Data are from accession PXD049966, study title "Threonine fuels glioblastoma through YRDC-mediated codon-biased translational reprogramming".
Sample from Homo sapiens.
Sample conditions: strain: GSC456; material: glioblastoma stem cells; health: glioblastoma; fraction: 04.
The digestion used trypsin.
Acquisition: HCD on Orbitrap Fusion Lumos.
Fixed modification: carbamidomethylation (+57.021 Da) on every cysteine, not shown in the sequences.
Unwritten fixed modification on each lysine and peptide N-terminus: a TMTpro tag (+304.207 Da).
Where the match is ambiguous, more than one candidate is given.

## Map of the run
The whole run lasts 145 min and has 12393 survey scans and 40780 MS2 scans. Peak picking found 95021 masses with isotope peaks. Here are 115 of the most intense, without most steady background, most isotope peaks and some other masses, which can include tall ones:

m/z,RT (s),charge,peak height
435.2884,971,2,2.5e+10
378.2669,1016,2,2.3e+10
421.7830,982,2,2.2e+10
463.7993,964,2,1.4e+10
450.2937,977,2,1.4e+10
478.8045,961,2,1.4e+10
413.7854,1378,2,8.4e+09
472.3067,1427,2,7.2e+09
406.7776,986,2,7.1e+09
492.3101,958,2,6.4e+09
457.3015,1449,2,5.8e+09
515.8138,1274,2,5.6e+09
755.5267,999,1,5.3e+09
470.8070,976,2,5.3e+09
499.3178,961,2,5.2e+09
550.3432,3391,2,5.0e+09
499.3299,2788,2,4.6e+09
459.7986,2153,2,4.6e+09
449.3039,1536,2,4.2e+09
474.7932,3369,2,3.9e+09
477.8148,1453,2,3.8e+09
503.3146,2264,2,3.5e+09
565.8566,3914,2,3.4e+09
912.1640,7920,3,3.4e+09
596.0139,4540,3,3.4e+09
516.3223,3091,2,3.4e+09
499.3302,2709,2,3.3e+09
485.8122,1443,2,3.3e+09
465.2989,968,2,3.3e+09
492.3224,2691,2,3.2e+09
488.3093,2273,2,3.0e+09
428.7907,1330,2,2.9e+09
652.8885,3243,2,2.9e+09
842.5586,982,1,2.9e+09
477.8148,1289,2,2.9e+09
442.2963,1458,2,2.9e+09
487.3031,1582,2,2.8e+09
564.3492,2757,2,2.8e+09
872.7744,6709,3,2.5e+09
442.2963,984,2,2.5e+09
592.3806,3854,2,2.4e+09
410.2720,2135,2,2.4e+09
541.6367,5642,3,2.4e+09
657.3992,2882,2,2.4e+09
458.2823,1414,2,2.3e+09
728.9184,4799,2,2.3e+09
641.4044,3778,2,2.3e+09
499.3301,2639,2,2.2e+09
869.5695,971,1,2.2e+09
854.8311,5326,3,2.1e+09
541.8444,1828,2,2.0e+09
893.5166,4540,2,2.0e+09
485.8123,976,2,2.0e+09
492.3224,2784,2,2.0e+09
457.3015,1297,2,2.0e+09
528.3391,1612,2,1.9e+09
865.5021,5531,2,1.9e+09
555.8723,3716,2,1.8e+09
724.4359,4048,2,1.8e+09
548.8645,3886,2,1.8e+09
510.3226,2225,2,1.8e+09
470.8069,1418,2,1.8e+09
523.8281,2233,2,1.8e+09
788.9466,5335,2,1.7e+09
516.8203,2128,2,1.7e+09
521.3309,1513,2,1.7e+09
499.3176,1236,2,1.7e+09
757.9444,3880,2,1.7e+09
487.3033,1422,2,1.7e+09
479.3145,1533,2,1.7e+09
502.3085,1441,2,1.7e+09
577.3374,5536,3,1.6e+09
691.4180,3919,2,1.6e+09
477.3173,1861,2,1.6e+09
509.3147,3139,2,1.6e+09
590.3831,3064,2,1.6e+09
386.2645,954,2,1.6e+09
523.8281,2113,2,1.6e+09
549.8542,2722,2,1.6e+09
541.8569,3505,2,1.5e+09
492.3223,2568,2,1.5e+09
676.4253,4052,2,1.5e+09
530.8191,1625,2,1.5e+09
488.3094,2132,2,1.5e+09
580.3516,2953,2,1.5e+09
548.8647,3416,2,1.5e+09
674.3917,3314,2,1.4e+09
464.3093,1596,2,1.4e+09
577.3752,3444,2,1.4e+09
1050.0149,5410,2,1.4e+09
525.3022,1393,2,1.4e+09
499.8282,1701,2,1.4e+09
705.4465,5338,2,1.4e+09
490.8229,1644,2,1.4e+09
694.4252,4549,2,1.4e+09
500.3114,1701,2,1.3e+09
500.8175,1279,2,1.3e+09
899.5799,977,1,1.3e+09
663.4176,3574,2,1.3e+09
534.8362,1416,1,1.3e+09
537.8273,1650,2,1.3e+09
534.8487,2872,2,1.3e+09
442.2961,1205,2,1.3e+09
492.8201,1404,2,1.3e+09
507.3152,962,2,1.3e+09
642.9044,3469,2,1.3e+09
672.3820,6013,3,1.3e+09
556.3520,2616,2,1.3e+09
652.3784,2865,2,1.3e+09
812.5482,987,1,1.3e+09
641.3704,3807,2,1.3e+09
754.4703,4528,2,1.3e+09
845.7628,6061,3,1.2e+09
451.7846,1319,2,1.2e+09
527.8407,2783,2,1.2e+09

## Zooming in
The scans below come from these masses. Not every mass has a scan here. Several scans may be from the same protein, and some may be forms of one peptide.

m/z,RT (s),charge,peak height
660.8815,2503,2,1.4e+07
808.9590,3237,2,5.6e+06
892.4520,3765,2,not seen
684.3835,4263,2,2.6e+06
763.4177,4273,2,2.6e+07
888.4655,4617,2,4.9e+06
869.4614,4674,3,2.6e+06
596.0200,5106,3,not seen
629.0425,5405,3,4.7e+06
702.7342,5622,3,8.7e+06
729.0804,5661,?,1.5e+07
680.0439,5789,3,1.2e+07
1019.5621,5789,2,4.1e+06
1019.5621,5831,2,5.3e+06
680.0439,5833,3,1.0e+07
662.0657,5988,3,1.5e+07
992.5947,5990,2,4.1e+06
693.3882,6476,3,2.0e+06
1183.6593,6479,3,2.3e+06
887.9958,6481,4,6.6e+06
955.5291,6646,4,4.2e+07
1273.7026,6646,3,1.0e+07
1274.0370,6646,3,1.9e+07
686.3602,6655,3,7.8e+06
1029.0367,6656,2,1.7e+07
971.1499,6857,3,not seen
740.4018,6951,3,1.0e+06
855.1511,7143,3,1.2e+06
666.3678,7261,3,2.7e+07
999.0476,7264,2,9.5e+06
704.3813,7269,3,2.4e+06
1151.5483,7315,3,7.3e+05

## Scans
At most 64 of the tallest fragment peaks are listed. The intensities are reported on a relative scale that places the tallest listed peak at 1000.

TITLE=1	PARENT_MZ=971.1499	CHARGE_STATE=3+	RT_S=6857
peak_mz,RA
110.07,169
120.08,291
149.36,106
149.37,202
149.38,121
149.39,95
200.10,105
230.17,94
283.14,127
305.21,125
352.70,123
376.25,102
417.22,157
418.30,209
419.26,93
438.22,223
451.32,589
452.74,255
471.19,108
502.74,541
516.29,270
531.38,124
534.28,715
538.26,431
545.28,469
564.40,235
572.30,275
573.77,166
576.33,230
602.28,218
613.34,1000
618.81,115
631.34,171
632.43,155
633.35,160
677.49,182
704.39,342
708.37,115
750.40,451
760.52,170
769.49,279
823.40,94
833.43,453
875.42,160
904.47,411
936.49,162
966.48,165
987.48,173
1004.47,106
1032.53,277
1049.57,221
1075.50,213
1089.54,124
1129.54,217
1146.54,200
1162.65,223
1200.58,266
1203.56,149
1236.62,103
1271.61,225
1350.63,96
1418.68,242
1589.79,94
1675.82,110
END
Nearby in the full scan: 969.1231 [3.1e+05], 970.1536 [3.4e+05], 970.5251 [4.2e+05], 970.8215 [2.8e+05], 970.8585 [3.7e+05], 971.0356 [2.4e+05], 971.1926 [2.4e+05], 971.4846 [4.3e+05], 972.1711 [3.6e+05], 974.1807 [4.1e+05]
Peak labels:
- 516.29: y4
- 613.34: y5 +P
- 750.40: y6 +H
- 966.48: y8 +TD
- 1129.54: y9 +Y
- 1200.58: y10 +A
- 1271.61: y11 +A
- 1418.68: y12 +F
- 1675.82: y15 +SGL
- 376.25: b1 +A
- 576.33: b3 +AE
- 633.35: b4 +G
- 704.39: b5 +A
- 833.43: b6 +E
- 904.47: b7 +A
- 1032.53: b8 +Q
- 1089.54: b9 +G
- 1236.62: b10 +F
- 110.07: imm H
- 120.08: imm F
- 305.21: cleaved tag
Ranking: {"AAEGAEAQGFSGLFAAYTDHPPPFR": 0.99}

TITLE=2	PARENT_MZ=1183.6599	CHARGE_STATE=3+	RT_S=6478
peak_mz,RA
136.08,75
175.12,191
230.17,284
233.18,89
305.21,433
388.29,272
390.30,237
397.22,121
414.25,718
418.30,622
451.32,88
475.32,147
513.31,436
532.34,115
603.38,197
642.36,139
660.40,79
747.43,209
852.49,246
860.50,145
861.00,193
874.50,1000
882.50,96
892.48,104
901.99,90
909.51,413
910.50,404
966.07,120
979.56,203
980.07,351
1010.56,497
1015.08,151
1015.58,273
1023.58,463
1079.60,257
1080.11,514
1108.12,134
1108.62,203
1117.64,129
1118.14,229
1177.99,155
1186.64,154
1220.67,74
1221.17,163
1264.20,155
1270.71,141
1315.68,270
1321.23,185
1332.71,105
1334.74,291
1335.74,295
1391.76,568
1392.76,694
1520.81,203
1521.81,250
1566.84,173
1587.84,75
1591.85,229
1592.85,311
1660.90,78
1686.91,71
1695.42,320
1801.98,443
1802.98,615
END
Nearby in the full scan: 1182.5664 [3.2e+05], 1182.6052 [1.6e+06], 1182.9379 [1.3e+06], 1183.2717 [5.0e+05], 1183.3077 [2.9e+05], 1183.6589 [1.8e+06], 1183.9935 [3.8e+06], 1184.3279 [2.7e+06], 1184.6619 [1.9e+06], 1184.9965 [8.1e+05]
Peak labels:
- 175.12: y1 +R
- 414.25: y4 +PAA
- 513.31: y5 +V
- 642.36: y6 +E
- 852.49: y8 +PI
- 909.51: y9 +G
- 1010.56: y10 +T
- 1334.74: y13 +PQV
- 1391.76: y14 +G
- 1520.81: y15 +E
- 1591.85: y16 +A
- 1801.98: y18 +PL
- 1117.64: y19²⁺ +K
- 418.30: b1 +I
- 475.32: b2 +G
- 532.34: b3 +G
- 603.38: b4 +A
- 660.40: b5 +G
- 747.43: b6 +S
- 1023.58: b8 +YI
- 1186.64: b9 +Y
- 1315.68: b10 +E
- 874.50: b11²⁺ +K
- 979.56: b13²⁺ +PL
- 1015.08: b14²⁺ +A
- 1079.60: b15²⁺ +E
- 1108.12: b16²⁺ +G
- 1220.67: b18²⁺ +PQ
- 397.22: y4-NH3
- 1686.91: y17-H2O
- 1392.76: y23-H2O²⁺
- 892.48: b7-H2O
- 390.30: a1
- 1177.99: precursor-NH3³⁺
- 136.08: imm Y
- 305.21: cleaved tag
- 980.07: b13²⁺ iso1
- 1015.58: b14²⁺ iso1
- 1080.11: b15²⁺ iso1
- 1108.62: b16²⁺ iso1
- 1118.14: y19²⁺ iso1
- 1221.17: b18²⁺ iso1
- 1335.74: y13 iso1
- 1521.81: y15 iso1
- 1592.85: y16 iso1
- 1802.98: y18 iso1
Ranking: {"IGGAGSYIYEKPLAEGPQVTGPIEVPAAR": 0.99}

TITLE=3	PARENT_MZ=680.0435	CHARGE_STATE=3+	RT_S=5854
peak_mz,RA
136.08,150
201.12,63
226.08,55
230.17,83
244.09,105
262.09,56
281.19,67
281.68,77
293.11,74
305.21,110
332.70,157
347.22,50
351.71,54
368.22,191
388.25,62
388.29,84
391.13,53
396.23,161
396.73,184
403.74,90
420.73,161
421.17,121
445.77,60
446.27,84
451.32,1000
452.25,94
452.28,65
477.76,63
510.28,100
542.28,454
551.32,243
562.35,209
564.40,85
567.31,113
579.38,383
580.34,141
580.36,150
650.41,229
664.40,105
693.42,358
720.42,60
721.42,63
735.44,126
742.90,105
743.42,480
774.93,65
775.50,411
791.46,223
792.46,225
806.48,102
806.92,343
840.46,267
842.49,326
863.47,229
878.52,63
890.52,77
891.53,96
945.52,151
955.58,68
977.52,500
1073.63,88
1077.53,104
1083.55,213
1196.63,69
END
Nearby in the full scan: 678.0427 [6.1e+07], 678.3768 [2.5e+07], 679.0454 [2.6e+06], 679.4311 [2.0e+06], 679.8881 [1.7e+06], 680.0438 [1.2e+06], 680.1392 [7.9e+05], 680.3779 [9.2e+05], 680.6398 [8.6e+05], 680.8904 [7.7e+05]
Peak labels:
- 451.32: y1 +K
- 580.36: y2 +E
- 743.42: y3 +Y
- 842.49: y4 +V
- 955.58: y5 +I
- 452.28: b1 +F
- 580.34: b2 +Q
- 693.42: b3 +I
- 840.46: b4 +M(+15.99)
- 1083.55: b6 +NE
- 1196.63: b7 +I
- 562.35: y2-H2O
- 281.68: y2-H2O²⁺
- 391.13: internal M(+15.99)NE
- 136.08: imm Y
- 305.21: cleaved tag
Ranking: {"FQIM(+15.99)NEIVYEK": 0.99}

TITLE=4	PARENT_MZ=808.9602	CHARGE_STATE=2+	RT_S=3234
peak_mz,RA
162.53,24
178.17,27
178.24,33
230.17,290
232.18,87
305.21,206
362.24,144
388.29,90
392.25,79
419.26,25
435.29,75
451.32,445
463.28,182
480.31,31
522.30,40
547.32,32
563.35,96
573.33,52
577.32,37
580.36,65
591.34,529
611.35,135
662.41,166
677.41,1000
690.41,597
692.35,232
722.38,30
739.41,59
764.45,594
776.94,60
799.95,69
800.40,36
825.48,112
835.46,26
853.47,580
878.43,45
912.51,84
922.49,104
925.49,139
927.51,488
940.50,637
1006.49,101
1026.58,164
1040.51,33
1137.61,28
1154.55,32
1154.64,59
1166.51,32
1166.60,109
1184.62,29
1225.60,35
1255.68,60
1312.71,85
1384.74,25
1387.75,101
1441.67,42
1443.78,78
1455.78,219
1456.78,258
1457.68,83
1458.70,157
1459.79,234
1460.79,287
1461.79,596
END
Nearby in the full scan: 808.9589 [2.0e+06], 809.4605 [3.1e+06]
Peak labels:
- 451.32: y1 +K
- 580.36: y2 +E
- 677.41: y3 +P
- 764.45: y4 +S
- 927.51: y5 +Y
- 1026.58: y6 +V
- 1154.64: y7 +Q
- 1255.68: y8 +T
- 362.24: b1 +G
- 463.28: b2 +T
- 591.34: b3 +Q
- 690.41: b4 +V
- 853.47: b5 +Y
- 940.50: b6 +S
- 1166.60: b8 +PE
- 1137.61: y7-NH3
- 573.33: b3-H2O
- 835.46: b5-H2O
- 922.49: b6-H2O
- 435.29: a2
- 563.35: a3
- 662.41: a4
- 825.48: a5
- 912.51: a6
- 799.95: precursor-H2O²⁺
- 305.21: cleaved tag
Ranking: {"GTQVYSPEK": 0.99}

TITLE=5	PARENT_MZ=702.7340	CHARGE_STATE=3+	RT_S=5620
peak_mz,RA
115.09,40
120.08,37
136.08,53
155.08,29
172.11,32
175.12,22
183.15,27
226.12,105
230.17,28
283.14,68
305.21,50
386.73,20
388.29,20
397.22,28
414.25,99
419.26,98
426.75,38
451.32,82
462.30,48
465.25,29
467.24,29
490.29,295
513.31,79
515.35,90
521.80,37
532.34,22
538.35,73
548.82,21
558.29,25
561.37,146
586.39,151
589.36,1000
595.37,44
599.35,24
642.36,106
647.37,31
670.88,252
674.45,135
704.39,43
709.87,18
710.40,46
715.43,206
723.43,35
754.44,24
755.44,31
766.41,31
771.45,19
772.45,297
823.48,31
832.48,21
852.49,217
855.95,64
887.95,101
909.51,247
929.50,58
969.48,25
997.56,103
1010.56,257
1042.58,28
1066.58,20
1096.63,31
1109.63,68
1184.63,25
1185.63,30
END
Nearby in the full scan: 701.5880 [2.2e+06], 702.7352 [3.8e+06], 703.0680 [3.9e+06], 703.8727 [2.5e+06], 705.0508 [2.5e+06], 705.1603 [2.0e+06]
Relative to scan 2, this peptide measures about 1442.78 Da lighter. Shared peaks include scan 2's y1, y4, y5, y6, y8, y9 and y10.
Peak labels:
- 175.12: y1 +R
- 414.25: y4 +PAA
- 513.31: y5 +V
- 642.36: y6 +E
- 755.44: y7 +I
- 852.49: y8 +P
- 426.75: y8²⁺
- 909.51: y9 +G
- 1010.56: y10 +T
- 1109.63: y11 +V
- 515.35: b2 +PL
- 586.39: b3 +A
- 715.43: b4 +E
- 772.45: b5 +G
- 997.56: b7 +PQ
- 1096.63: b8 +V
- 397.22: y4-NH3
- 754.44: b5-H2O
- 283.14: internal GPQ
- 305.21: cleaved tag
Ranking: {"PLAEGPQVTGPIEVPAAR": 0.99}

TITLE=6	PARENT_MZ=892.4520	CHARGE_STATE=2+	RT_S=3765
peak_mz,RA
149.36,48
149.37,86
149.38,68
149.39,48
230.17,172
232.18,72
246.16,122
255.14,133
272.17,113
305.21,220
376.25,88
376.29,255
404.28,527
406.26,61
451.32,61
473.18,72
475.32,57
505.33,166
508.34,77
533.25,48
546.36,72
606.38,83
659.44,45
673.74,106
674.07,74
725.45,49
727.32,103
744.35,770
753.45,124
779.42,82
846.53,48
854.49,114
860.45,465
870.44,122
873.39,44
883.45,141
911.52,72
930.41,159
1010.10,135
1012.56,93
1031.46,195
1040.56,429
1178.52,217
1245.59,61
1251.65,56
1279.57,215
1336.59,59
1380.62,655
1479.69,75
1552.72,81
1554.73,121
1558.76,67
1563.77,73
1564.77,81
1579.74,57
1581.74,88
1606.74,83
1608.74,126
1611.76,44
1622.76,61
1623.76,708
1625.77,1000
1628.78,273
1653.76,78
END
Peak labels:
- 272.17: y2 +PR
- 533.25: y4 +TC
- 744.35: y6 +PN
- 873.39: y7 +E
- 930.41: y8 +G
- 1031.46: y9 +T
- 1178.52: y10 +F
- 1279.57: y11 +T
- 1380.62: y12 +T
- 404.28: b1 +V
- 505.33: b2 +T
- 606.38: b3 +T
- 753.45: b4 +F
- 854.49: b5 +T
- 911.52: b6 +G
- 1040.56: b7 +E
- 1251.65: b9 +PN
- 255.14: y2-NH3
- 727.32: y6-NH3
- 376.29: a1
- 725.45: a4
- 1012.56: a7
- 883.45: precursor-H2O²⁺
- 473.18: internal PNTC
- 305.21: cleaved tag
Ranking: {"VTTFTGEPNTCPR": 0.99}

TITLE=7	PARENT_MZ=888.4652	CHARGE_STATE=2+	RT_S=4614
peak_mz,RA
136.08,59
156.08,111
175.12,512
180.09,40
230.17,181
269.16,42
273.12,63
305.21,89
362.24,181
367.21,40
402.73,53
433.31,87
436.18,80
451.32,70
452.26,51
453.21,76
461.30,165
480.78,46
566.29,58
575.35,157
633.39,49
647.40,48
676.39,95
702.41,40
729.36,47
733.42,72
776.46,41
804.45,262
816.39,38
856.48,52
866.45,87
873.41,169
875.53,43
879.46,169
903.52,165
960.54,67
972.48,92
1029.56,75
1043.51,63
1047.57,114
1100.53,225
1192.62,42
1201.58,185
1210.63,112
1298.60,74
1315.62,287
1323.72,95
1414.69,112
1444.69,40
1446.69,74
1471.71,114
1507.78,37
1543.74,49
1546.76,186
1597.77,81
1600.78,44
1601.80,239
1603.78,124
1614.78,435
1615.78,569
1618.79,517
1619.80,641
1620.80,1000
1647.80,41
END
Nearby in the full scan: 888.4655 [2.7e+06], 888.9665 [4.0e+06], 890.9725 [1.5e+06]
Peak labels:
- 175.12: y1 +R
- 453.21: y3 +YD
- 566.29: y4 +I
- 729.36: y5 +Y
- 816.39: y6 +S
- 873.41: y7 +G
- 972.48: y8 +V
- 1043.51: y9 +A
- 1100.53: y10 +G
- 1201.58: y11 +T
- 1315.62: y12 +N
- 1414.69: y13 +V
- 362.24: b1 +G
- 461.30: b2 +V
- 575.35: b3 +N
- 676.39: b4 +T
- 733.42: b5 +G
- 804.45: b6 +A
- 903.52: b7 +V
- 960.54: b8 +G
- 1047.57: b9 +S
- 1210.63: b10 +Y
- 1323.72: b11 +I
- 1601.80: b13 +YD
- 273.12: y2-NH3
- 436.18: y3-NH3
- 1298.60: y12-NH3
- 1029.56: b9-H2O
- 1192.62: b10-H2O
- 433.31: a2
- 776.46: a6
- 875.53: a7
- 879.46: precursor-H2O²⁺
- 136.08: imm Y
- 305.21: cleaved tag
Ranking: {"GVNTGAVGSYIYDR": 0.99}

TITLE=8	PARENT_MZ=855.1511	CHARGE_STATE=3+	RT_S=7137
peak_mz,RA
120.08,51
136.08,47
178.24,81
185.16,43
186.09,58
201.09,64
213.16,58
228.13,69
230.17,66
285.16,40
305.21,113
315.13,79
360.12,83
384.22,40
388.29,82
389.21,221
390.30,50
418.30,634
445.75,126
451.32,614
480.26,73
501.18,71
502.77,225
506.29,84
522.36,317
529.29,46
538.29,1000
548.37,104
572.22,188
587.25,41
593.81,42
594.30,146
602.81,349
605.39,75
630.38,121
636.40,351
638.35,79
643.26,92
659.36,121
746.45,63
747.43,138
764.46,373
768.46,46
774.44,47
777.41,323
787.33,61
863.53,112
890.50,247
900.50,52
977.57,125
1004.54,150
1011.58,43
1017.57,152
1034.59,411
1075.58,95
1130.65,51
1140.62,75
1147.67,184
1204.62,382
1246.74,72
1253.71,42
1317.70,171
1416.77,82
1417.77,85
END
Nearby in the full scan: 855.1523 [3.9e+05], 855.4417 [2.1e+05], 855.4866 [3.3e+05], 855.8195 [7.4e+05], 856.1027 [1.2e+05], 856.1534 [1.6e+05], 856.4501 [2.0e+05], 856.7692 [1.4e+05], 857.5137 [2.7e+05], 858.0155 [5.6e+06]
Peak labels:
- 451.32: y1 +K
- 522.36: y2 +A
- 636.40: y3 +N
- 764.46: y4 +Q
- 863.53: y5 +V
- 977.57: y6 +N
- 1034.59: y7 +G
- 1147.67: y8 +L
- 1246.74: y9 +V
- 418.30: b1 +L
- 630.38: b3 +PD
- 777.41: b4 +M(+15.99)
- 890.50: b5 +L
- 1004.54: b6 +N
- 1075.58: b7 +A
- 1204.62: b8 +E
- 1317.70: b9 +I
- 1416.77: b10 +V
- 746.45: y4-H2O
- 747.43: y4-NH3
- 1017.57: y7-NH3
- 1130.65: y8-NH3
- 1011.58: b7-CH4SO
- 1140.62: b8-CH4SO
- 1253.71: b9-CH4SO
- 390.30: a1
- 185.16: internal IV-CO
- 186.09: internal NA
- 201.09: internal AE
- 213.16: internal IV
- 228.13: internal LN
- 285.16: internal LGN
- 315.13: internal NAE
- 360.12: internal PDM(+15.99)
- 384.22: internal VLGN
- 587.25: internal PDM(+15.99)LN
- 305.21: cleaved tag
- 1417.77: b10 iso1
Ranking: {"LPDM(+15.99)LNAEIVLGNVQNAK": 0.99}

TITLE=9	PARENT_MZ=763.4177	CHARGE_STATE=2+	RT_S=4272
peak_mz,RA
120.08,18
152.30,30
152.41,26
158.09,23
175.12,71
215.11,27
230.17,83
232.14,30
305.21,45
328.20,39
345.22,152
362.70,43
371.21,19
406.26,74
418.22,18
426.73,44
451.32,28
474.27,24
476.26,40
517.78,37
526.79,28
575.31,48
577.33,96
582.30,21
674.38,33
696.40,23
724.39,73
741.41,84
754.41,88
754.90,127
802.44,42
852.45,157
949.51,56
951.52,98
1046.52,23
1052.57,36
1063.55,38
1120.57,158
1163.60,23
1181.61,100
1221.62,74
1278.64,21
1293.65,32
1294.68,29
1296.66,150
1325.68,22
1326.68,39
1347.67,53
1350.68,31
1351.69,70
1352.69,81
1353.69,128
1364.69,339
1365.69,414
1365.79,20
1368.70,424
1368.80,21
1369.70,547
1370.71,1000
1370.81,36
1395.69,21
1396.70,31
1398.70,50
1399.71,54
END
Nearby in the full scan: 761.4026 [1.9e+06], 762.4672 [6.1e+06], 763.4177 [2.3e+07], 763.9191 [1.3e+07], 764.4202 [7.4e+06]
Peak labels:
- 175.12: y1 +R
- 232.14: y2 +G
- 345.22: y3 +L
- 474.27: y4 +E
- 575.31: y5 +T
- 674.38: y6 +V
- 802.44: y7 +Q
- 949.51: y8 +F
- 1063.55: y9 +N
- 1120.57: y10 +G
- 406.26: b1 +T
- 577.33: b3 +GN
- 724.39: b4 +F
- 852.45: b5 +Q
- 951.52: b6 +V
- 1052.57: b7 +T
- 1181.61: b8 +E
- 158.09: y1-NH3
- 215.11: y2-NH3
- 328.20: y3-NH3
- 1046.52: y9-NH3
- 1163.60: b8-H2O
- 696.40: a4
- 754.41: precursor-H2O²⁺
- 754.90: precursor-NH3²⁺
- 120.08: imm F
- 305.21: cleaved tag
Ranking: {"TGNFQVTELGR": 0.99}

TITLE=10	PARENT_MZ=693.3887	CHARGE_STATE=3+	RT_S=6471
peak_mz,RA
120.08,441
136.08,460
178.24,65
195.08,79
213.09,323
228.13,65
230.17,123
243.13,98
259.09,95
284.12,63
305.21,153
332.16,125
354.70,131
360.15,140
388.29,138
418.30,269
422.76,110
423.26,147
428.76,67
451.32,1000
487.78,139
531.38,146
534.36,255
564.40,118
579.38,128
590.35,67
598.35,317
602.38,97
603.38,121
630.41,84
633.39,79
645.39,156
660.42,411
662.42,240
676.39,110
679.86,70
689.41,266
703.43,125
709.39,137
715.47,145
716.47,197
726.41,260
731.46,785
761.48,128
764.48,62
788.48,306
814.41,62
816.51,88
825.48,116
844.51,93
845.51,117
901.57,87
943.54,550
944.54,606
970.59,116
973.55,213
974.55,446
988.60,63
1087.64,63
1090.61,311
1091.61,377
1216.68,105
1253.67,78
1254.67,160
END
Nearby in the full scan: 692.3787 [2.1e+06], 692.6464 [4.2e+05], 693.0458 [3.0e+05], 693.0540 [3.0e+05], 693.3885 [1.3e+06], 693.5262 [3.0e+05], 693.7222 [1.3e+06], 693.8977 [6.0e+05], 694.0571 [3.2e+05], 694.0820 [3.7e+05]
Peak labels:
- 451.32: y1 +K
- 598.35: y2 +M(+15.99)
- 726.41: y3 +Q
- 825.48: y4 +V
- 418.30: b1 +I
- 531.38: b2 +L
- 660.42: b3 +E
- 731.46: b4 +A
- 943.54: b6 +PD
- 1090.61: b7 +F
- 1253.67: b8 +Y
- 534.36: y2-CH4SO
- 662.42: y3-CH4SO
- 709.39: y3-NH3
- 761.48: y4-CH4SO
- 213.09: internal PD
- 228.13: internal VQ
- 243.13: internal LE
- 284.12: internal APD
- 360.15: internal PDF
- 120.08: imm F
- 136.08: imm Y
- 305.21: cleaved tag
- 944.54: b6 iso1
- 1091.61: b7 iso1
Ranking: {"ILEAPDFYVQM(+15.99)K": 0.99}

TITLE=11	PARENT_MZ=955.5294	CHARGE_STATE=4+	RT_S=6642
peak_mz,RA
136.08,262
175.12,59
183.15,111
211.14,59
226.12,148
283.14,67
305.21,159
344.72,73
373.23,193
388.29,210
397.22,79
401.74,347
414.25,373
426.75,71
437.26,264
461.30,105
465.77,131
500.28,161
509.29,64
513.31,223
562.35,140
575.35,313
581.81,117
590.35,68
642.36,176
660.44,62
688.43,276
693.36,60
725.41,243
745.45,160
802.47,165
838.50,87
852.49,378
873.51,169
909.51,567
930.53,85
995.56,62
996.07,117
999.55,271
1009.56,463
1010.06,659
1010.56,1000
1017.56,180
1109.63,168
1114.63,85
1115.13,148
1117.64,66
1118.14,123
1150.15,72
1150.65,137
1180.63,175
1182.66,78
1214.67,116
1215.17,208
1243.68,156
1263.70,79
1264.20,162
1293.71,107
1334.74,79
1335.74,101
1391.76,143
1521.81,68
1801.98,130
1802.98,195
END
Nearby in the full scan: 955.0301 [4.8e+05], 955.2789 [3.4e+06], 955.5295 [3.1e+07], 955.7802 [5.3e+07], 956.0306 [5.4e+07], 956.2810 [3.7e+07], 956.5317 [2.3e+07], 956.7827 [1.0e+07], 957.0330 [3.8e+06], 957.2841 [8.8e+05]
Relative to scan 2, the neutral mass is about 270.13 Da heavier. The peaks in common include that scan's y6, y8, y9, y10, y13, y14, y18 and y19²⁺. Moved by the same mass: that scan's b1 to 688.43 (b4 here), b2 to 745.45 (b5 here), b3 to 802.47 (b6 here), b4 to 873.51 (b7 here), b5 to 930.53 (b8 here).
Peak labels:
- 175.12: y1 +R
- 414.25: y4 +PAA
- 513.31: y5 +V
- 642.36: y6 +E
- 852.49: y8 +PI
- 426.75: y8²⁺
- 909.51: y9 +G
- 1010.56: y10 +T
- 1109.63: y11 +V
- 1334.74: y13 +PQ
- 1391.76: y14 +G
- 1801.98: y18
- 1117.64: y19²⁺ +K
- 1263.70: y21²⁺ +YE
- 461.30: b2 +GV
- 575.35: b3 +N
- 688.43: b4 +I
- 745.45: b5 +G
- 802.47: b6 +G
- 873.51: b7 +A
- 930.53: b8 +G
- 1017.56: b9 +S
- 1180.63: b10 +Y
- 1293.71: b11 +I
- 1009.56: b14²⁺ +YEK
- 1114.63: b16²⁺ +PL
- 1150.15: b17²⁺ +A
- 1214.67: b18²⁺ +E
- 397.22: y4-NH3
- 999.55: b9-H2O
- 660.44: a4
- 183.15: internal PL-CO
- 211.14: internal PL
- 226.12: internal PQ
- 283.14: internal GPQ
- 562.35: internal EK
- 725.41: internal YEK
- 838.50: internal IYEK
- 136.08: imm Y
- 305.21: cleaved tag
- 1010.06: b14²⁺ iso1
- 1115.13: b16²⁺ iso1
- 1118.14: y19²⁺ iso1
- 1150.65: b17²⁺ iso1
- 1215.17: b18²⁺ iso1
- 1264.20: y21²⁺ iso1
- 1335.74: y13 iso1
- 1802.98: y18 iso1
Ranking: {"GVNIGGAGSYIYEKPLAEGPQVTGPIEVPAAR": 0.99}

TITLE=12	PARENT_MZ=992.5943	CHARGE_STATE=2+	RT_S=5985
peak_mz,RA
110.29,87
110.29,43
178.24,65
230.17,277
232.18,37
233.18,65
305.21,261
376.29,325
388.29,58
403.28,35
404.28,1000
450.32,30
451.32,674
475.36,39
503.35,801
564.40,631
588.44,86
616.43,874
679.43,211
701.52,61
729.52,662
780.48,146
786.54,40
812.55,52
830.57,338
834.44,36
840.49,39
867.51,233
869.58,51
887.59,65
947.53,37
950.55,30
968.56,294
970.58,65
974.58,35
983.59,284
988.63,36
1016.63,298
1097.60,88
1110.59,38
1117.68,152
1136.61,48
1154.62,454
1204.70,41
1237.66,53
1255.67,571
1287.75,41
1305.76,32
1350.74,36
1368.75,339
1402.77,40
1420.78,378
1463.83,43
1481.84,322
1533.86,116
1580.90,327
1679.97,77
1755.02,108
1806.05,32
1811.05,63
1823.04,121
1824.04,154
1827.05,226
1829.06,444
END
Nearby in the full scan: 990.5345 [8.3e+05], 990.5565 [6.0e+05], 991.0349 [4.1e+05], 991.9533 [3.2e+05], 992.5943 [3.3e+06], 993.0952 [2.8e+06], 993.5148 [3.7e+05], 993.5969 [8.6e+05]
Peak labels:
- 451.32: y1 +K
- 564.40: y2 +L
- 679.43: y3 +D
- 780.48: y4 +T
- 867.51: y5 +S
- 968.56: y6 +T
- 1097.60: y7 +E
- 1154.62: y8 +G
- 1255.67: y9 +T
- 1368.75: y10 +L
- 1481.84: y11 +L
- 1580.90: y12 +V
- 404.28: b1 +V
- 503.35: b2 +V
- 616.43: b3 +L
- 729.52: b4 +L
- 830.57: b5 +T
- 887.59: b6 +G
- 1016.63: b7 +E
- 1117.68: b8 +T
- 1204.70: b9 +S
- 1305.76: b10 +T
- 1420.78: b11 +D
- 1533.86: b12 +L
- 950.55: y6-H2O
- 1136.61: y8-H2O
- 1237.66: y9-H2O
- 1350.74: y10-H2O
- 1463.83: y11-H2O
- 812.55: b5-H2O
- 869.58: b6-H2O
- 1287.75: b10-H2O
- 1402.77: b11-H2O
- 376.29: a1
- 475.36: a2
- 588.44: a3
- 701.52: a4
- 988.63: a7
- 983.59: precursor-H2O²⁺
- 305.21: cleaved tag
Ranking: {"VVLLTGETSTDLK": 0.99}

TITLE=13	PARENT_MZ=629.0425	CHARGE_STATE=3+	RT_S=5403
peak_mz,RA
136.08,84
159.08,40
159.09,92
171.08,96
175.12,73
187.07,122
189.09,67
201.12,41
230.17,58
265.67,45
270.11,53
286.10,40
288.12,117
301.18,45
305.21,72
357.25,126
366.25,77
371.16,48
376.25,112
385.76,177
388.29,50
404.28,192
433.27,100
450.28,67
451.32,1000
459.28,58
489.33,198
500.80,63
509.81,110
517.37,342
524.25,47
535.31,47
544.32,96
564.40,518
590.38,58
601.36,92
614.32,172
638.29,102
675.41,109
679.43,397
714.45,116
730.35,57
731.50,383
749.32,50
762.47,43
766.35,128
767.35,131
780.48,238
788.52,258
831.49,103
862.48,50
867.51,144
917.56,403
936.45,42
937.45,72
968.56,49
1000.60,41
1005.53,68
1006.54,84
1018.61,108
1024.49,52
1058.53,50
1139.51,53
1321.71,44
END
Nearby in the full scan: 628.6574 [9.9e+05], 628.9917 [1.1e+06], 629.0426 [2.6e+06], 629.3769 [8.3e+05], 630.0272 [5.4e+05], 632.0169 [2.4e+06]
Against scan 12, this peptide measures about 99.07 Da lighter. The peaks in common include that scan's b1, y1, y2, y3, y4, y5 and y6. Shifted by that mass: that scan's b3 to 517.37 (b2 here), b5 to 731.50 (b4 here), b6 to 788.52 (b5 here), b7 to 917.56 (b6 here), b8 to 1018.61 (b7 here).
Peak labels:
- 451.32: y1 +K
- 564.40: y2 +L
- 679.43: y3 +D
- 780.48: y4 +T
- 867.51: y5 +S
- 968.56: y6 +T
- 404.28: b1 +V
- 517.37: b2 +L
- 731.50: b4 +LT
- 788.52: b5 +G
- 917.56: b6 +E
- 1018.61: b7 +T
- 1321.71: b10 +STD
- 762.47: y4-H2O
- 1000.60: b7-H2O
- 159.08: internal TG
- 171.08: internal TS-H2O
- 187.07: internal GE
- 189.09: internal TS
- 270.11: internal TGE-H2O
- 288.12: internal TGE
- 305.21: cleaved tag
Ranking: {"VLLTGETSTDLK": 0.99}

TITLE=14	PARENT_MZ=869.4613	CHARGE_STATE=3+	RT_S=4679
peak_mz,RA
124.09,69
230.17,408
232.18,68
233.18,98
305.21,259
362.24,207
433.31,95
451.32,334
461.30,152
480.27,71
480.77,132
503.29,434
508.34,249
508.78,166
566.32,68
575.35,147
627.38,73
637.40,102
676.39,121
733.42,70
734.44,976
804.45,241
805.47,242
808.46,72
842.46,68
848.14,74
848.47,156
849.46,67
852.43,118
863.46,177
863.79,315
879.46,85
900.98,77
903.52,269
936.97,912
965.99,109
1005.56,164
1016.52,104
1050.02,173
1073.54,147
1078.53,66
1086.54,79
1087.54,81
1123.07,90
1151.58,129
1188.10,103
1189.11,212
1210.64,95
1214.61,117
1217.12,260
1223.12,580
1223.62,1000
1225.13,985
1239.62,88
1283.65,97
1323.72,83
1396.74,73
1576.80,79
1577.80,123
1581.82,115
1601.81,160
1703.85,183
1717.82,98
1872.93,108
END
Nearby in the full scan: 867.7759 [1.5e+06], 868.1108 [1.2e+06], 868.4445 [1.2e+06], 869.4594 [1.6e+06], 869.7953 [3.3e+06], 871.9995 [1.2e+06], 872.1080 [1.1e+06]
Compared with scan 7, the neutral mass is about 830.45 Da heavier. Recurring here: that scan's b3, b4, b5, b6, b7, b10, b11 and b13. Moved by the same mass: scan 7's y1 to 1005.56 (y6 here), y3 to 1283.65 (y8 here), y4 to 1396.74 (y9 here), y7 to 1703.85 (y12 here).
Peak labels:
- 451.32: y1 +K
- 508.34: y2 +G
- 734.44: y4 +PE
- 849.46: y5 +D
- 1005.56: y6 +R
- 503.29: y6²⁺
- 1283.65: y8 +YD
- 1396.74: y9 +I
- 1703.85: y12 +GSY
- 852.43: y12²⁺
- 965.99: y15²⁺ +GAV
- 1016.52: y16²⁺ +T
- 1073.54: y17²⁺ +N
- 1123.07: y18²⁺ +V
- 362.24: b1 +G
- 461.30: b2 +V
- 575.35: b3 +N
- 676.39: b4 +T
- 733.42: b5 +G
- 804.45: b6 +A
- 903.52: b7 +V
- 1210.64: b10 +GSY
- 1323.72: b11 +I
- 1601.81: b13 +YD
- 879.46: b14²⁺ +R
- 1872.93: b15 +D
- 936.97: b15²⁺
- 1050.02: b17²⁺ +PE
- 1078.53: b18²⁺ +G
- 433.31: a2
- 863.46: precursor-H2O³⁺
- 863.79: precursor-NH3³⁺
- 305.21: cleaved tag
Ranking: {"GVNTGAVGSYIYDRDPEGK": 0.99}

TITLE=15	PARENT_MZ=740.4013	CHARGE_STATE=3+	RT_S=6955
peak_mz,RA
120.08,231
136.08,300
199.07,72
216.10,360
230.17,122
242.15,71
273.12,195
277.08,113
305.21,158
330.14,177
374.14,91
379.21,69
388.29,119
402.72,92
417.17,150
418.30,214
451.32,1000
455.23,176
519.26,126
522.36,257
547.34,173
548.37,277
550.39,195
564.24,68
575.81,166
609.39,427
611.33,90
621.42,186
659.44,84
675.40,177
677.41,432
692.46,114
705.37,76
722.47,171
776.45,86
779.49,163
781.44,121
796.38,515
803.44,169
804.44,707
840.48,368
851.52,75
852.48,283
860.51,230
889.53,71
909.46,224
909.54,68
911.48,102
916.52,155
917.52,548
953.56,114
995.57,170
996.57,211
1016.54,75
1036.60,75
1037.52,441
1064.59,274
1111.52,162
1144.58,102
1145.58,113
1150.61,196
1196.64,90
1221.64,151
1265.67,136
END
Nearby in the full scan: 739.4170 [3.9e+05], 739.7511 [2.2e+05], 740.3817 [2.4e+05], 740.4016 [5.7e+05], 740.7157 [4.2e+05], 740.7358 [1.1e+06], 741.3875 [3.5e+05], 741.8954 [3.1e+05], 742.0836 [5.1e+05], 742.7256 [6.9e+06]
Peak labels:
- 451.32: y1 +K
- 522.36: y2 +A
- 609.39: y3 +S
- 722.47: y4 +L
- 851.52: y5 +E
- 796.38: b4
- 909.46: b5 +L
- 1037.52: b6 +Q
- 1150.61: b7 +L
- 1221.64: b8 +A
- 120.08: imm F
- 305.21: cleaved tag
Ranking: {"FDNDLQLAM(+15.99)ELSAK": 0.99}

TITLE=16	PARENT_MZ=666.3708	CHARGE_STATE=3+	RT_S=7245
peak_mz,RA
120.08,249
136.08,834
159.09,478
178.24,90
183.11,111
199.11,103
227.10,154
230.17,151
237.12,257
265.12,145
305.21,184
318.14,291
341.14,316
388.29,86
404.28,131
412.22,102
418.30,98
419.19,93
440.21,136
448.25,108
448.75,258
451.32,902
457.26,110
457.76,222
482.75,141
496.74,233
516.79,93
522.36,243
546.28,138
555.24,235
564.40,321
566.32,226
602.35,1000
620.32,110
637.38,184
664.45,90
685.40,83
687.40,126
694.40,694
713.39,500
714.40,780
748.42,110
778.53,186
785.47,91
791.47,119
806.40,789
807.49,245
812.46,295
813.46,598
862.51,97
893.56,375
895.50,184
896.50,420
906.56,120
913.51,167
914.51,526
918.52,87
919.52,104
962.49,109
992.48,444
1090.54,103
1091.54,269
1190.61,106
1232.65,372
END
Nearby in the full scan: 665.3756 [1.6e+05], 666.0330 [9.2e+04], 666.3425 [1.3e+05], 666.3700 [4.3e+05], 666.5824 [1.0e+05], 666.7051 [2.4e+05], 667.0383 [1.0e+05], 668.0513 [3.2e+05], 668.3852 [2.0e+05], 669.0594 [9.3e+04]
Peak labels:
- 451.32: y1 +K
- 522.36: y2 +A
- 637.38: y3 +D
- 694.40: y4 +G
- 807.49: y5 +I
- 906.56: y6 +V
- 620.32: b3 +EEG
- 806.40: b4 +W
- 992.48: b5 +W
- 1091.54: b6 +V
- 1190.61: b7 +V
- 159.09: imm W
- 305.21: cleaved tag
Ranking: {"EEGWWVVIGDAK": 0.99}

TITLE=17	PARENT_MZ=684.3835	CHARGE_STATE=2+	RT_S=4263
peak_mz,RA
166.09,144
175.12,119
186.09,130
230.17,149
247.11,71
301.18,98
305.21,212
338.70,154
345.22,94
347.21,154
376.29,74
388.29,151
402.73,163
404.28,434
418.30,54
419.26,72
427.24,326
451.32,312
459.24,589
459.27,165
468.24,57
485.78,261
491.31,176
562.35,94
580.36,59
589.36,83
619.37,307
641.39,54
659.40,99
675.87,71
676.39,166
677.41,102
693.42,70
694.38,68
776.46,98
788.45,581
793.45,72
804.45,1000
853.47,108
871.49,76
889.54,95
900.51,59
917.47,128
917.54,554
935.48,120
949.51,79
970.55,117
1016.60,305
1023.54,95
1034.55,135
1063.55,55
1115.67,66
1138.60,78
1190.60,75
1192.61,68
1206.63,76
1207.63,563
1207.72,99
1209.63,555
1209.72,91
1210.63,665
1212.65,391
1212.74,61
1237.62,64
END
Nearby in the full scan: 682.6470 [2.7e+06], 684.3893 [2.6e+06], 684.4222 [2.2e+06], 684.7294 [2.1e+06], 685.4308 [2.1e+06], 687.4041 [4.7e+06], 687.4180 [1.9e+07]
Peak labels:
- 175.12: y1 +R
- 345.22: y3 +LG
- 949.51: y8
- 419.26: b1 +N
- 694.38: b3 +FQ
- 793.45: b4 +V
- 1023.54: b6 +TE
- 675.87: precursor-NH3²⁺
- 305.21: cleaved tag
Ranking: {"NFQVTELGR": 0.50}

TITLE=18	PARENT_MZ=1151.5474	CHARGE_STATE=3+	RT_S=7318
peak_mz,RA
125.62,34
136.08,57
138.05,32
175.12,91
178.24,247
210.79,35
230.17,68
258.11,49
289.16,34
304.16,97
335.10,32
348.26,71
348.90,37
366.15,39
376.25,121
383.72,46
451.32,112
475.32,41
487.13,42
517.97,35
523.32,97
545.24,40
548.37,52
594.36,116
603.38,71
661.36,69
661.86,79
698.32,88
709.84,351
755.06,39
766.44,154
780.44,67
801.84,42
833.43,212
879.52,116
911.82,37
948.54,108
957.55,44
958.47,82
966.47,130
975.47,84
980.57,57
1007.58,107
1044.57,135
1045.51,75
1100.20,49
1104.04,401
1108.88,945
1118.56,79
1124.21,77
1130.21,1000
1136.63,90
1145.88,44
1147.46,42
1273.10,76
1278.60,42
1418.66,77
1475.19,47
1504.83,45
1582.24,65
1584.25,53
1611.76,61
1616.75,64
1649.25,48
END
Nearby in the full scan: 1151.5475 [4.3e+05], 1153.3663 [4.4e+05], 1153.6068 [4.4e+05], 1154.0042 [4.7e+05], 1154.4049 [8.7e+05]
Peak labels:
- 175.12: y1 +R
- 304.16: y2 +E
- 833.43: y7
- 1045.51: y9 +PD
- 1418.66: y12 +CGR
- 709.84: y12²⁺
- 1104.04: y20²⁺
- 376.25: b1 +A
- 523.32: b2 +F
- 594.36: b3 +A
- 780.44: b4 +W
- 348.26: a1
- 1130.21: precursor-CH4SO³⁺
- 1145.88: precursor-NH3³⁺
- 136.08: imm Y
Ranking: {"AFAWM(+15.99)M(+15.99)GDGVLYGALDCGRPDSLLSEER": 0.90}

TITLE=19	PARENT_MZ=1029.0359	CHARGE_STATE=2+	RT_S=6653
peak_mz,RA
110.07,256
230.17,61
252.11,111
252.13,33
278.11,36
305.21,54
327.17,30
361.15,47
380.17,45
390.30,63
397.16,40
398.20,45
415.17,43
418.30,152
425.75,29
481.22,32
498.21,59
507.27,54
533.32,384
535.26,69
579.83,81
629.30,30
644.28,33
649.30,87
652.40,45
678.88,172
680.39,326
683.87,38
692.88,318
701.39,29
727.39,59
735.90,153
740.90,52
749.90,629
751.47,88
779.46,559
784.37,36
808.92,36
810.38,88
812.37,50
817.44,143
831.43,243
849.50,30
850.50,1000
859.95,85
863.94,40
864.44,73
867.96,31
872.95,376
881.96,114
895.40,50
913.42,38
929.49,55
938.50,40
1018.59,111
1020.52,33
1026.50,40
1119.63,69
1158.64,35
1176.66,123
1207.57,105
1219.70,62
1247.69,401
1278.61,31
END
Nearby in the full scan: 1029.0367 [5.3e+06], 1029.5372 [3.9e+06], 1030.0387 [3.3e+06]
Peak labels:
- 810.38: y6
- 1207.57: y11
- 1278.61: y12 +A
- 418.30: b1 +L
- 533.32: b2 +D
- 680.39: b3 +F
- 779.46: b4 +V
- 850.50: b5 +A
- 1018.59: b7 +PA
- 1119.63: b8 +T
- 1176.66: b9 +G
- 1247.69: b10 +A
- 692.88: b11²⁺ +H
- 749.90: b12²⁺ +N
- 831.43: b13²⁺ +Y
- 881.96: b14²⁺ +T
- 938.50: b15²⁺ +L
- 1158.64: b9-H2O
- 683.87: b11-H2O²⁺
- 740.90: b12-H2O²⁺
- 872.95: b14-H2O²⁺
- 929.49: b15-H2O²⁺
- 390.30: a1
- 652.40: a3
- 751.47: a4
- 1219.70: a10
- 1020.52: precursor-NH3²⁺
- 252.11: internal HN
- 278.11: internal NY
- 327.17: internal PATG
- 380.17: internal GAHN
- 398.20: internal PATGA
- 415.17: internal HNY
- 535.26: internal PATGAH
- 110.07: imm H
- 305.21: cleaved tag
Ranking: {"LDFVAPATGAHNYTLY": 0.99}

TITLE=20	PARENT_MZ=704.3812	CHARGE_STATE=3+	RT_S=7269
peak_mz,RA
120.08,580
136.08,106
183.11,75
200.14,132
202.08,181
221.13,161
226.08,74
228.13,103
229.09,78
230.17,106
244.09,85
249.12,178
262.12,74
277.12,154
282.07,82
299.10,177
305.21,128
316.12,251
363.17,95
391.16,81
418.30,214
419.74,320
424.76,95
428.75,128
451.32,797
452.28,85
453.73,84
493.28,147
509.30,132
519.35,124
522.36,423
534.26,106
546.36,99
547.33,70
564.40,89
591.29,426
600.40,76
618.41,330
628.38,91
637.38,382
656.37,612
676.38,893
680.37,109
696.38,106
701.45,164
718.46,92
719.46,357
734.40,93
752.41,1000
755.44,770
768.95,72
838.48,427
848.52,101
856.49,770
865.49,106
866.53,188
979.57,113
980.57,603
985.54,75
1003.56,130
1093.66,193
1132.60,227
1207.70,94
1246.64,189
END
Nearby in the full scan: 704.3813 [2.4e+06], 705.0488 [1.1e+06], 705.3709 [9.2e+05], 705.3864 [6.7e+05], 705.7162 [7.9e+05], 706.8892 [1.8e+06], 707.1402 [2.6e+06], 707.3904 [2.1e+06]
Peak labels:
- 451.32: y1 +K
- 522.36: y2 +A
- 637.38: y3 +D
- 752.41: y4 +D
- 865.49: y5 +I
- 452.28: b1 +F
- 509.30: b2 +G
- 656.37: b3 +F
- 755.44: b4 +V
- 856.49: b5 +T
- 1003.56: b6 +F
- 1132.60: b7 +E
- 1246.64: b8 +N
- 734.40: y4-H2O
- 838.48: b5-H2O
- 985.54: b6-H2O
- 628.38: a3
- 200.14: internal NI-CO
- 221.13: internal TF-CO
- 226.08: internal EN-H2O
- 228.13: internal NI
- 244.09: internal EN
- 249.12: internal TF
- 277.12: internal FE
- 391.16: internal FEN
- 120.08: imm F
- 305.21: cleaved tag
Ranking: {"FGFVTFENIDDAK": 0.99}

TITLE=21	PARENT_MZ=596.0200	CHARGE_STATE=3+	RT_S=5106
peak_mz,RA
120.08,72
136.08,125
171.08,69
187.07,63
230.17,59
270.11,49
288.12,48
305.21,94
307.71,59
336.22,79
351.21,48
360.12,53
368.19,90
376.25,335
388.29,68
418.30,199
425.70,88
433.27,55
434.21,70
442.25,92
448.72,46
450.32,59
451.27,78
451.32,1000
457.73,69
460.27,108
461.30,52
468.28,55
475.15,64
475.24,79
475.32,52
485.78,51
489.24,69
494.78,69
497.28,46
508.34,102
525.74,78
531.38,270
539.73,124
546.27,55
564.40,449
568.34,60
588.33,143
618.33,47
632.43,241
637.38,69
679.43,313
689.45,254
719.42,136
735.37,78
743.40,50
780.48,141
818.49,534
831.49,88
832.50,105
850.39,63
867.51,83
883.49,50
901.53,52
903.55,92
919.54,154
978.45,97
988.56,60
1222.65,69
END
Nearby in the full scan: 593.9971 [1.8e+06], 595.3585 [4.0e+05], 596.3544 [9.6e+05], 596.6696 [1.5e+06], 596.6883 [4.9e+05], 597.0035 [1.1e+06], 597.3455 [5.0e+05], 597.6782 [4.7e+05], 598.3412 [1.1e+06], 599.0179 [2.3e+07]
Against scan 13, the neutral mass is about 99.07 Da lighter. Recurring here: that scan's y1, y2, y3, y4 and y5. Shifted by that mass: that scan's b2 to 418.30 (b1 here), b4 to 632.43 (b3 here), b5 to 689.45 (b4 here), b6 to 818.49 (b5 here), b7 to 919.54 (b6 here).
Peak labels:
- 451.32: y1 +K
- 564.40: y2 +L
- 679.43: y3 +D
- 780.48: y4 +T
- 867.51: y5 +S
- 418.30: b1 +L
- 531.38: b2 +L
- 632.43: b3 +T
- 689.45: b4 +G
- 818.49: b5 +E
- 919.54: b6 +T
- 1222.65: b9 +STD
- 901.53: b6-H2O
- 988.56: b7-H2O
- 187.07: internal GE
- 270.11: internal TGE-H2O
- 288.12: internal TGE
- 305.21: cleaved tag
Ranking: {"LLTGETSTDLK": 0.99}

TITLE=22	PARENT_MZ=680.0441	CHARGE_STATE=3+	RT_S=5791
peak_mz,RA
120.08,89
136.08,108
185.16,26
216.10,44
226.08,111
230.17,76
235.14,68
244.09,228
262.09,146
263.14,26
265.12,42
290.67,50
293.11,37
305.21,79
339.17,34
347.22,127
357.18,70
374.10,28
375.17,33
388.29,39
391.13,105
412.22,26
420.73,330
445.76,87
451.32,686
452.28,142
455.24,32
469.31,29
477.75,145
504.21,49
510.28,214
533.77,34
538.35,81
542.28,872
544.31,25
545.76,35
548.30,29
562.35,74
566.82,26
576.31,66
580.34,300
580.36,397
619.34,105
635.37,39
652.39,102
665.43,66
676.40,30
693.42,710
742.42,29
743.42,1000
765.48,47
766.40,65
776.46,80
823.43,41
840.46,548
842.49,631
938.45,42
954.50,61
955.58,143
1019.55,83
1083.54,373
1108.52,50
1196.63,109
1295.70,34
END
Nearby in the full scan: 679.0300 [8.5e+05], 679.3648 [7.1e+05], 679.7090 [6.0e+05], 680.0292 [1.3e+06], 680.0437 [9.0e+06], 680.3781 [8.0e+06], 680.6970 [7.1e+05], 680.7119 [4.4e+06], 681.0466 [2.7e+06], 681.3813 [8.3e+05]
The same precursor as scan 3. Recurring here: scan 3's b4, b6, b7, y1, y2, y3, y4 and y5.
Peak labels:
- 451.32: y1 +K
- 580.36: y2 +E
- 743.42: y3 +Y
- 842.49: y4 +V
- 955.58: y5 +I
- 452.28: b1 +F
- 580.34: b2 +Q
- 693.42: b3 +I
- 840.46: b4 +M(+15.99)
- 954.50: b5 +N
- 1083.54: b6 +E
- 1196.63: b7 +I
- 1295.70: b8 +V
- 562.35: y2-H2O
- 676.40: b3-NH3
- 776.46: b4-CH4SO
- 823.43: b4-NH3
- 1019.55: b6-CH4SO
- 665.43: a3
- 216.10: internal NE-CO
- 226.08: internal NE-H2O
- 235.14: internal VY-CO
- 244.09: internal NE
- 262.09: internal M(+15.99)N
- 263.14: internal VY
- 265.12: internal YE-CO
- 293.11: internal YE
- 339.17: internal NEI-H2O
- 357.18: internal NEI
- 375.17: internal IM(+15.99)N
- 391.13: internal M(+15.99)NE
- 504.21: internal IM(+15.99)NE
- 120.08: imm F
- 136.08: imm Y
- 305.21: cleaved tag
Ranking: {"FQIM(+15.99)NEIVYEK": 0.99}
Probably mixed in: AGDAFGDTSFLNSK/3 at m/z 680.03, with y2 538.35, b3 548.30, b4 619.34, y3 652.39, y4 765.48, b5 766.40, b7 938.45

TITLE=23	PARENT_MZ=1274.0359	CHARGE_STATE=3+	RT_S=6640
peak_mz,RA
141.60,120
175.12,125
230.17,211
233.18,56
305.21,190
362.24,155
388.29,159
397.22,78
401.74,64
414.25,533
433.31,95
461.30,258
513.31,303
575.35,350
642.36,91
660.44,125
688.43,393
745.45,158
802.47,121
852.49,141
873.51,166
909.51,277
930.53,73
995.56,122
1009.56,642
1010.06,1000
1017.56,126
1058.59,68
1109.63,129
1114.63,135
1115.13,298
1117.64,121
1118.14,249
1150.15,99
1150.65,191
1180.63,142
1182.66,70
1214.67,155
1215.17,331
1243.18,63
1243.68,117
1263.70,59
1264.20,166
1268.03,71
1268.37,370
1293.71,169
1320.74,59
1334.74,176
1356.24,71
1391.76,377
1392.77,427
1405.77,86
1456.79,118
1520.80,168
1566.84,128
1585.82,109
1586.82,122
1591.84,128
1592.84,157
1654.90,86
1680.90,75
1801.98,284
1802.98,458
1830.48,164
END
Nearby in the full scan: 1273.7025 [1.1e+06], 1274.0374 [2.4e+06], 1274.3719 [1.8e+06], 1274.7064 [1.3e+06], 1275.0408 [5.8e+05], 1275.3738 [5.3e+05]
Peak labels:
- 175.12: y1 +R
- 414.25: y4 +PAA
- 513.31: y5 +V
- 642.36: y6 +E
- 852.49: y8 +PI
- 909.51: y9 +G
- 1109.63: y11 +VT
- 1334.74: y13 +PQ
- 1391.76: y14 +G
- 1520.80: y15 +E
- 1591.84: y16 +A
- 1801.98: y18 +PL
- 1117.64: y19²⁺ +K
- 1263.70: y21²⁺ +YE
- 362.24: b1 +G
- 461.30: b2 +V
- 575.35: b3 +N
- 688.43: b4 +I
- 745.45: b5 +G
- 802.47: b6 +G
- 873.51: b7 +A
- 930.53: b8 +G
- 1017.56: b9 +S
- 1180.63: b10 +Y
- 1293.71: b11 +I
- 1585.82: b13 +YE
- 1009.56: b14²⁺ +K
- 1114.63: b16²⁺ +PL
- 1150.15: b17²⁺ +A
- 1214.67: b18²⁺ +E
- 1243.18: b19²⁺ +G
- 397.22: y4-NH3
- 1392.77: y23-H2O²⁺
- 433.31: a2
- 660.44: a4
- 1268.03: precursor-NH3³⁺
- 305.21: cleaved tag
- 1010.06: b14²⁺ iso1
- 1115.13: b16²⁺ iso1
- 1118.14: y19²⁺ iso1
- 1150.65: b17²⁺ iso1
- 1215.17: b18²⁺ iso1
- 1243.68: b19²⁺ iso1
- 1264.20: y21²⁺ iso1
- 1268.37: precursor-NH3³⁺ iso1
- 1586.82: b13 iso1
- 1592.84: y16 iso1
- 1802.98: y18 iso1
Ranking: {"GVNIGGAGSYIYEKPLAEGPQVTGPIEVPAAR picked at isotope +1": 0.90}

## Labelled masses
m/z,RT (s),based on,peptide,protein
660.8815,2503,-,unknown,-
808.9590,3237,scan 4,GTQVYSPEK,SNRNP200
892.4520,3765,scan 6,VTTFTGEPNTCPR,CRIP2
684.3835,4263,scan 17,NFQVTELGR (only a guess),"SNRNP200, if the peptide is right"
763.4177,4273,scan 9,TGNFQVTELGR,SNRNP200
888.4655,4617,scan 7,GVNTGAVGSYIYDR,CRIP2
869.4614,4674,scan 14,GVNTGAVGSYIYDRDPEGK,CRIP2
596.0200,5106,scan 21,LLTGETSTDLK,SNRNP200
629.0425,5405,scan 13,VLLTGETSTDLK,SNRNP200
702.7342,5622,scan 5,PLAEGPQVTGPIEVPAAR,CRIP2
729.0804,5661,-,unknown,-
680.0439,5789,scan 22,FQIM(+15.99)NEIVYEK,SNRNP200
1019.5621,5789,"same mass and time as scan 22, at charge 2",FQIM(+15.99)NEIVYEK,SNRNP200
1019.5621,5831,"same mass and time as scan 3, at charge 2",FQIM(+15.99)NEIVYEK,SNRNP200
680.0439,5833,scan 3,FQIM(+15.99)NEIVYEK,SNRNP200
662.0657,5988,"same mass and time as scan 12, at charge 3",VVLLTGETSTDLK,SNRNP200
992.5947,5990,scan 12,VVLLTGETSTDLK,SNRNP200
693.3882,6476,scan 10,ILEAPDFYVQM(+15.99)K,ANKRD13A
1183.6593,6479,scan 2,IGGAGSYIYEKPLAEGPQVTGPIEVPAAR,CRIP2
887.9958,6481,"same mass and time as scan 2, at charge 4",IGGAGSYIYEKPLAEGPQVTGPIEVPAAR,CRIP2
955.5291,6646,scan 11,GVNIGGAGSYIYEKPLAEGPQVTGPIEVPAAR,CRIP2
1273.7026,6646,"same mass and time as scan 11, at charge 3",GVNIGGAGSYIYEKPLAEGPQVTGPIEVPAAR,CRIP2
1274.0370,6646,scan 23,GVNIGGAGSYIYEKPLAEGPQVTGPIEVPAAR picked at isotope +1,CRIP2
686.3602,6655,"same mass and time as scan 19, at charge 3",LDFVAPATGAHNYTLY,SNRNP200
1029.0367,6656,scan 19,LDFVAPATGAHNYTLY,SNRNP200
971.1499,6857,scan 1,AAEGAEAQGFSGLFAAYTDHPPPFR,VPS18
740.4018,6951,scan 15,FDNDLQLAM(+15.99)ELSAK,ANKRD13A
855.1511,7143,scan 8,LPDM(+15.99)LNAEIVLGNVQNAK,SNRNP200
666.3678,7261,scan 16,EEGWWVVIGDAK,SNRNP200
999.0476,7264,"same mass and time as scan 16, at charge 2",EEGWWVVIGDAK,SNRNP200
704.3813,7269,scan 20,FGFVTFENIDDAK,CIRBP
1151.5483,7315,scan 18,AFAWM(+15.99)M(+15.99)GDGVLYGALDCGRPDSLLSEER,VPS18

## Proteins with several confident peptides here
- Scans 1 and 18: 2 peptides of Vacuolar protein sorting-associated protein 18 homolog (VPS18, Q9P253). These scans cover residues 235-259 and 283-310 of its 973 residues.
- Scans 2, 5, 6, 7, 11, 14 and 23: 6 peptides of Cysteine-rich protein 2 (CRIP2, P52943). These scans cover residues 66-97, 116-128 and 187-205 of its 208 residues.
- Scans 3, 4, 8, 9, 12, 13, 16, 19, 21 and 22: 9 peptides of U5 small nuclear ribonucleoprotein 200 kDa helicase (SNRNP200, O75643). These scans cover residues 701-711, 830-838, 897-914, 976-986, 1405-1417, 2061-2072 and 2092-2107 of its 2136 residues. Scan 17 may belong here too.
- Scans 10 and 15: 2 peptides of Ankyrin repeat domain-containing protein 13A (ANKRD13A, Q8IZ07). These scans cover residues 116-127 and 550-563 of its 590 residues.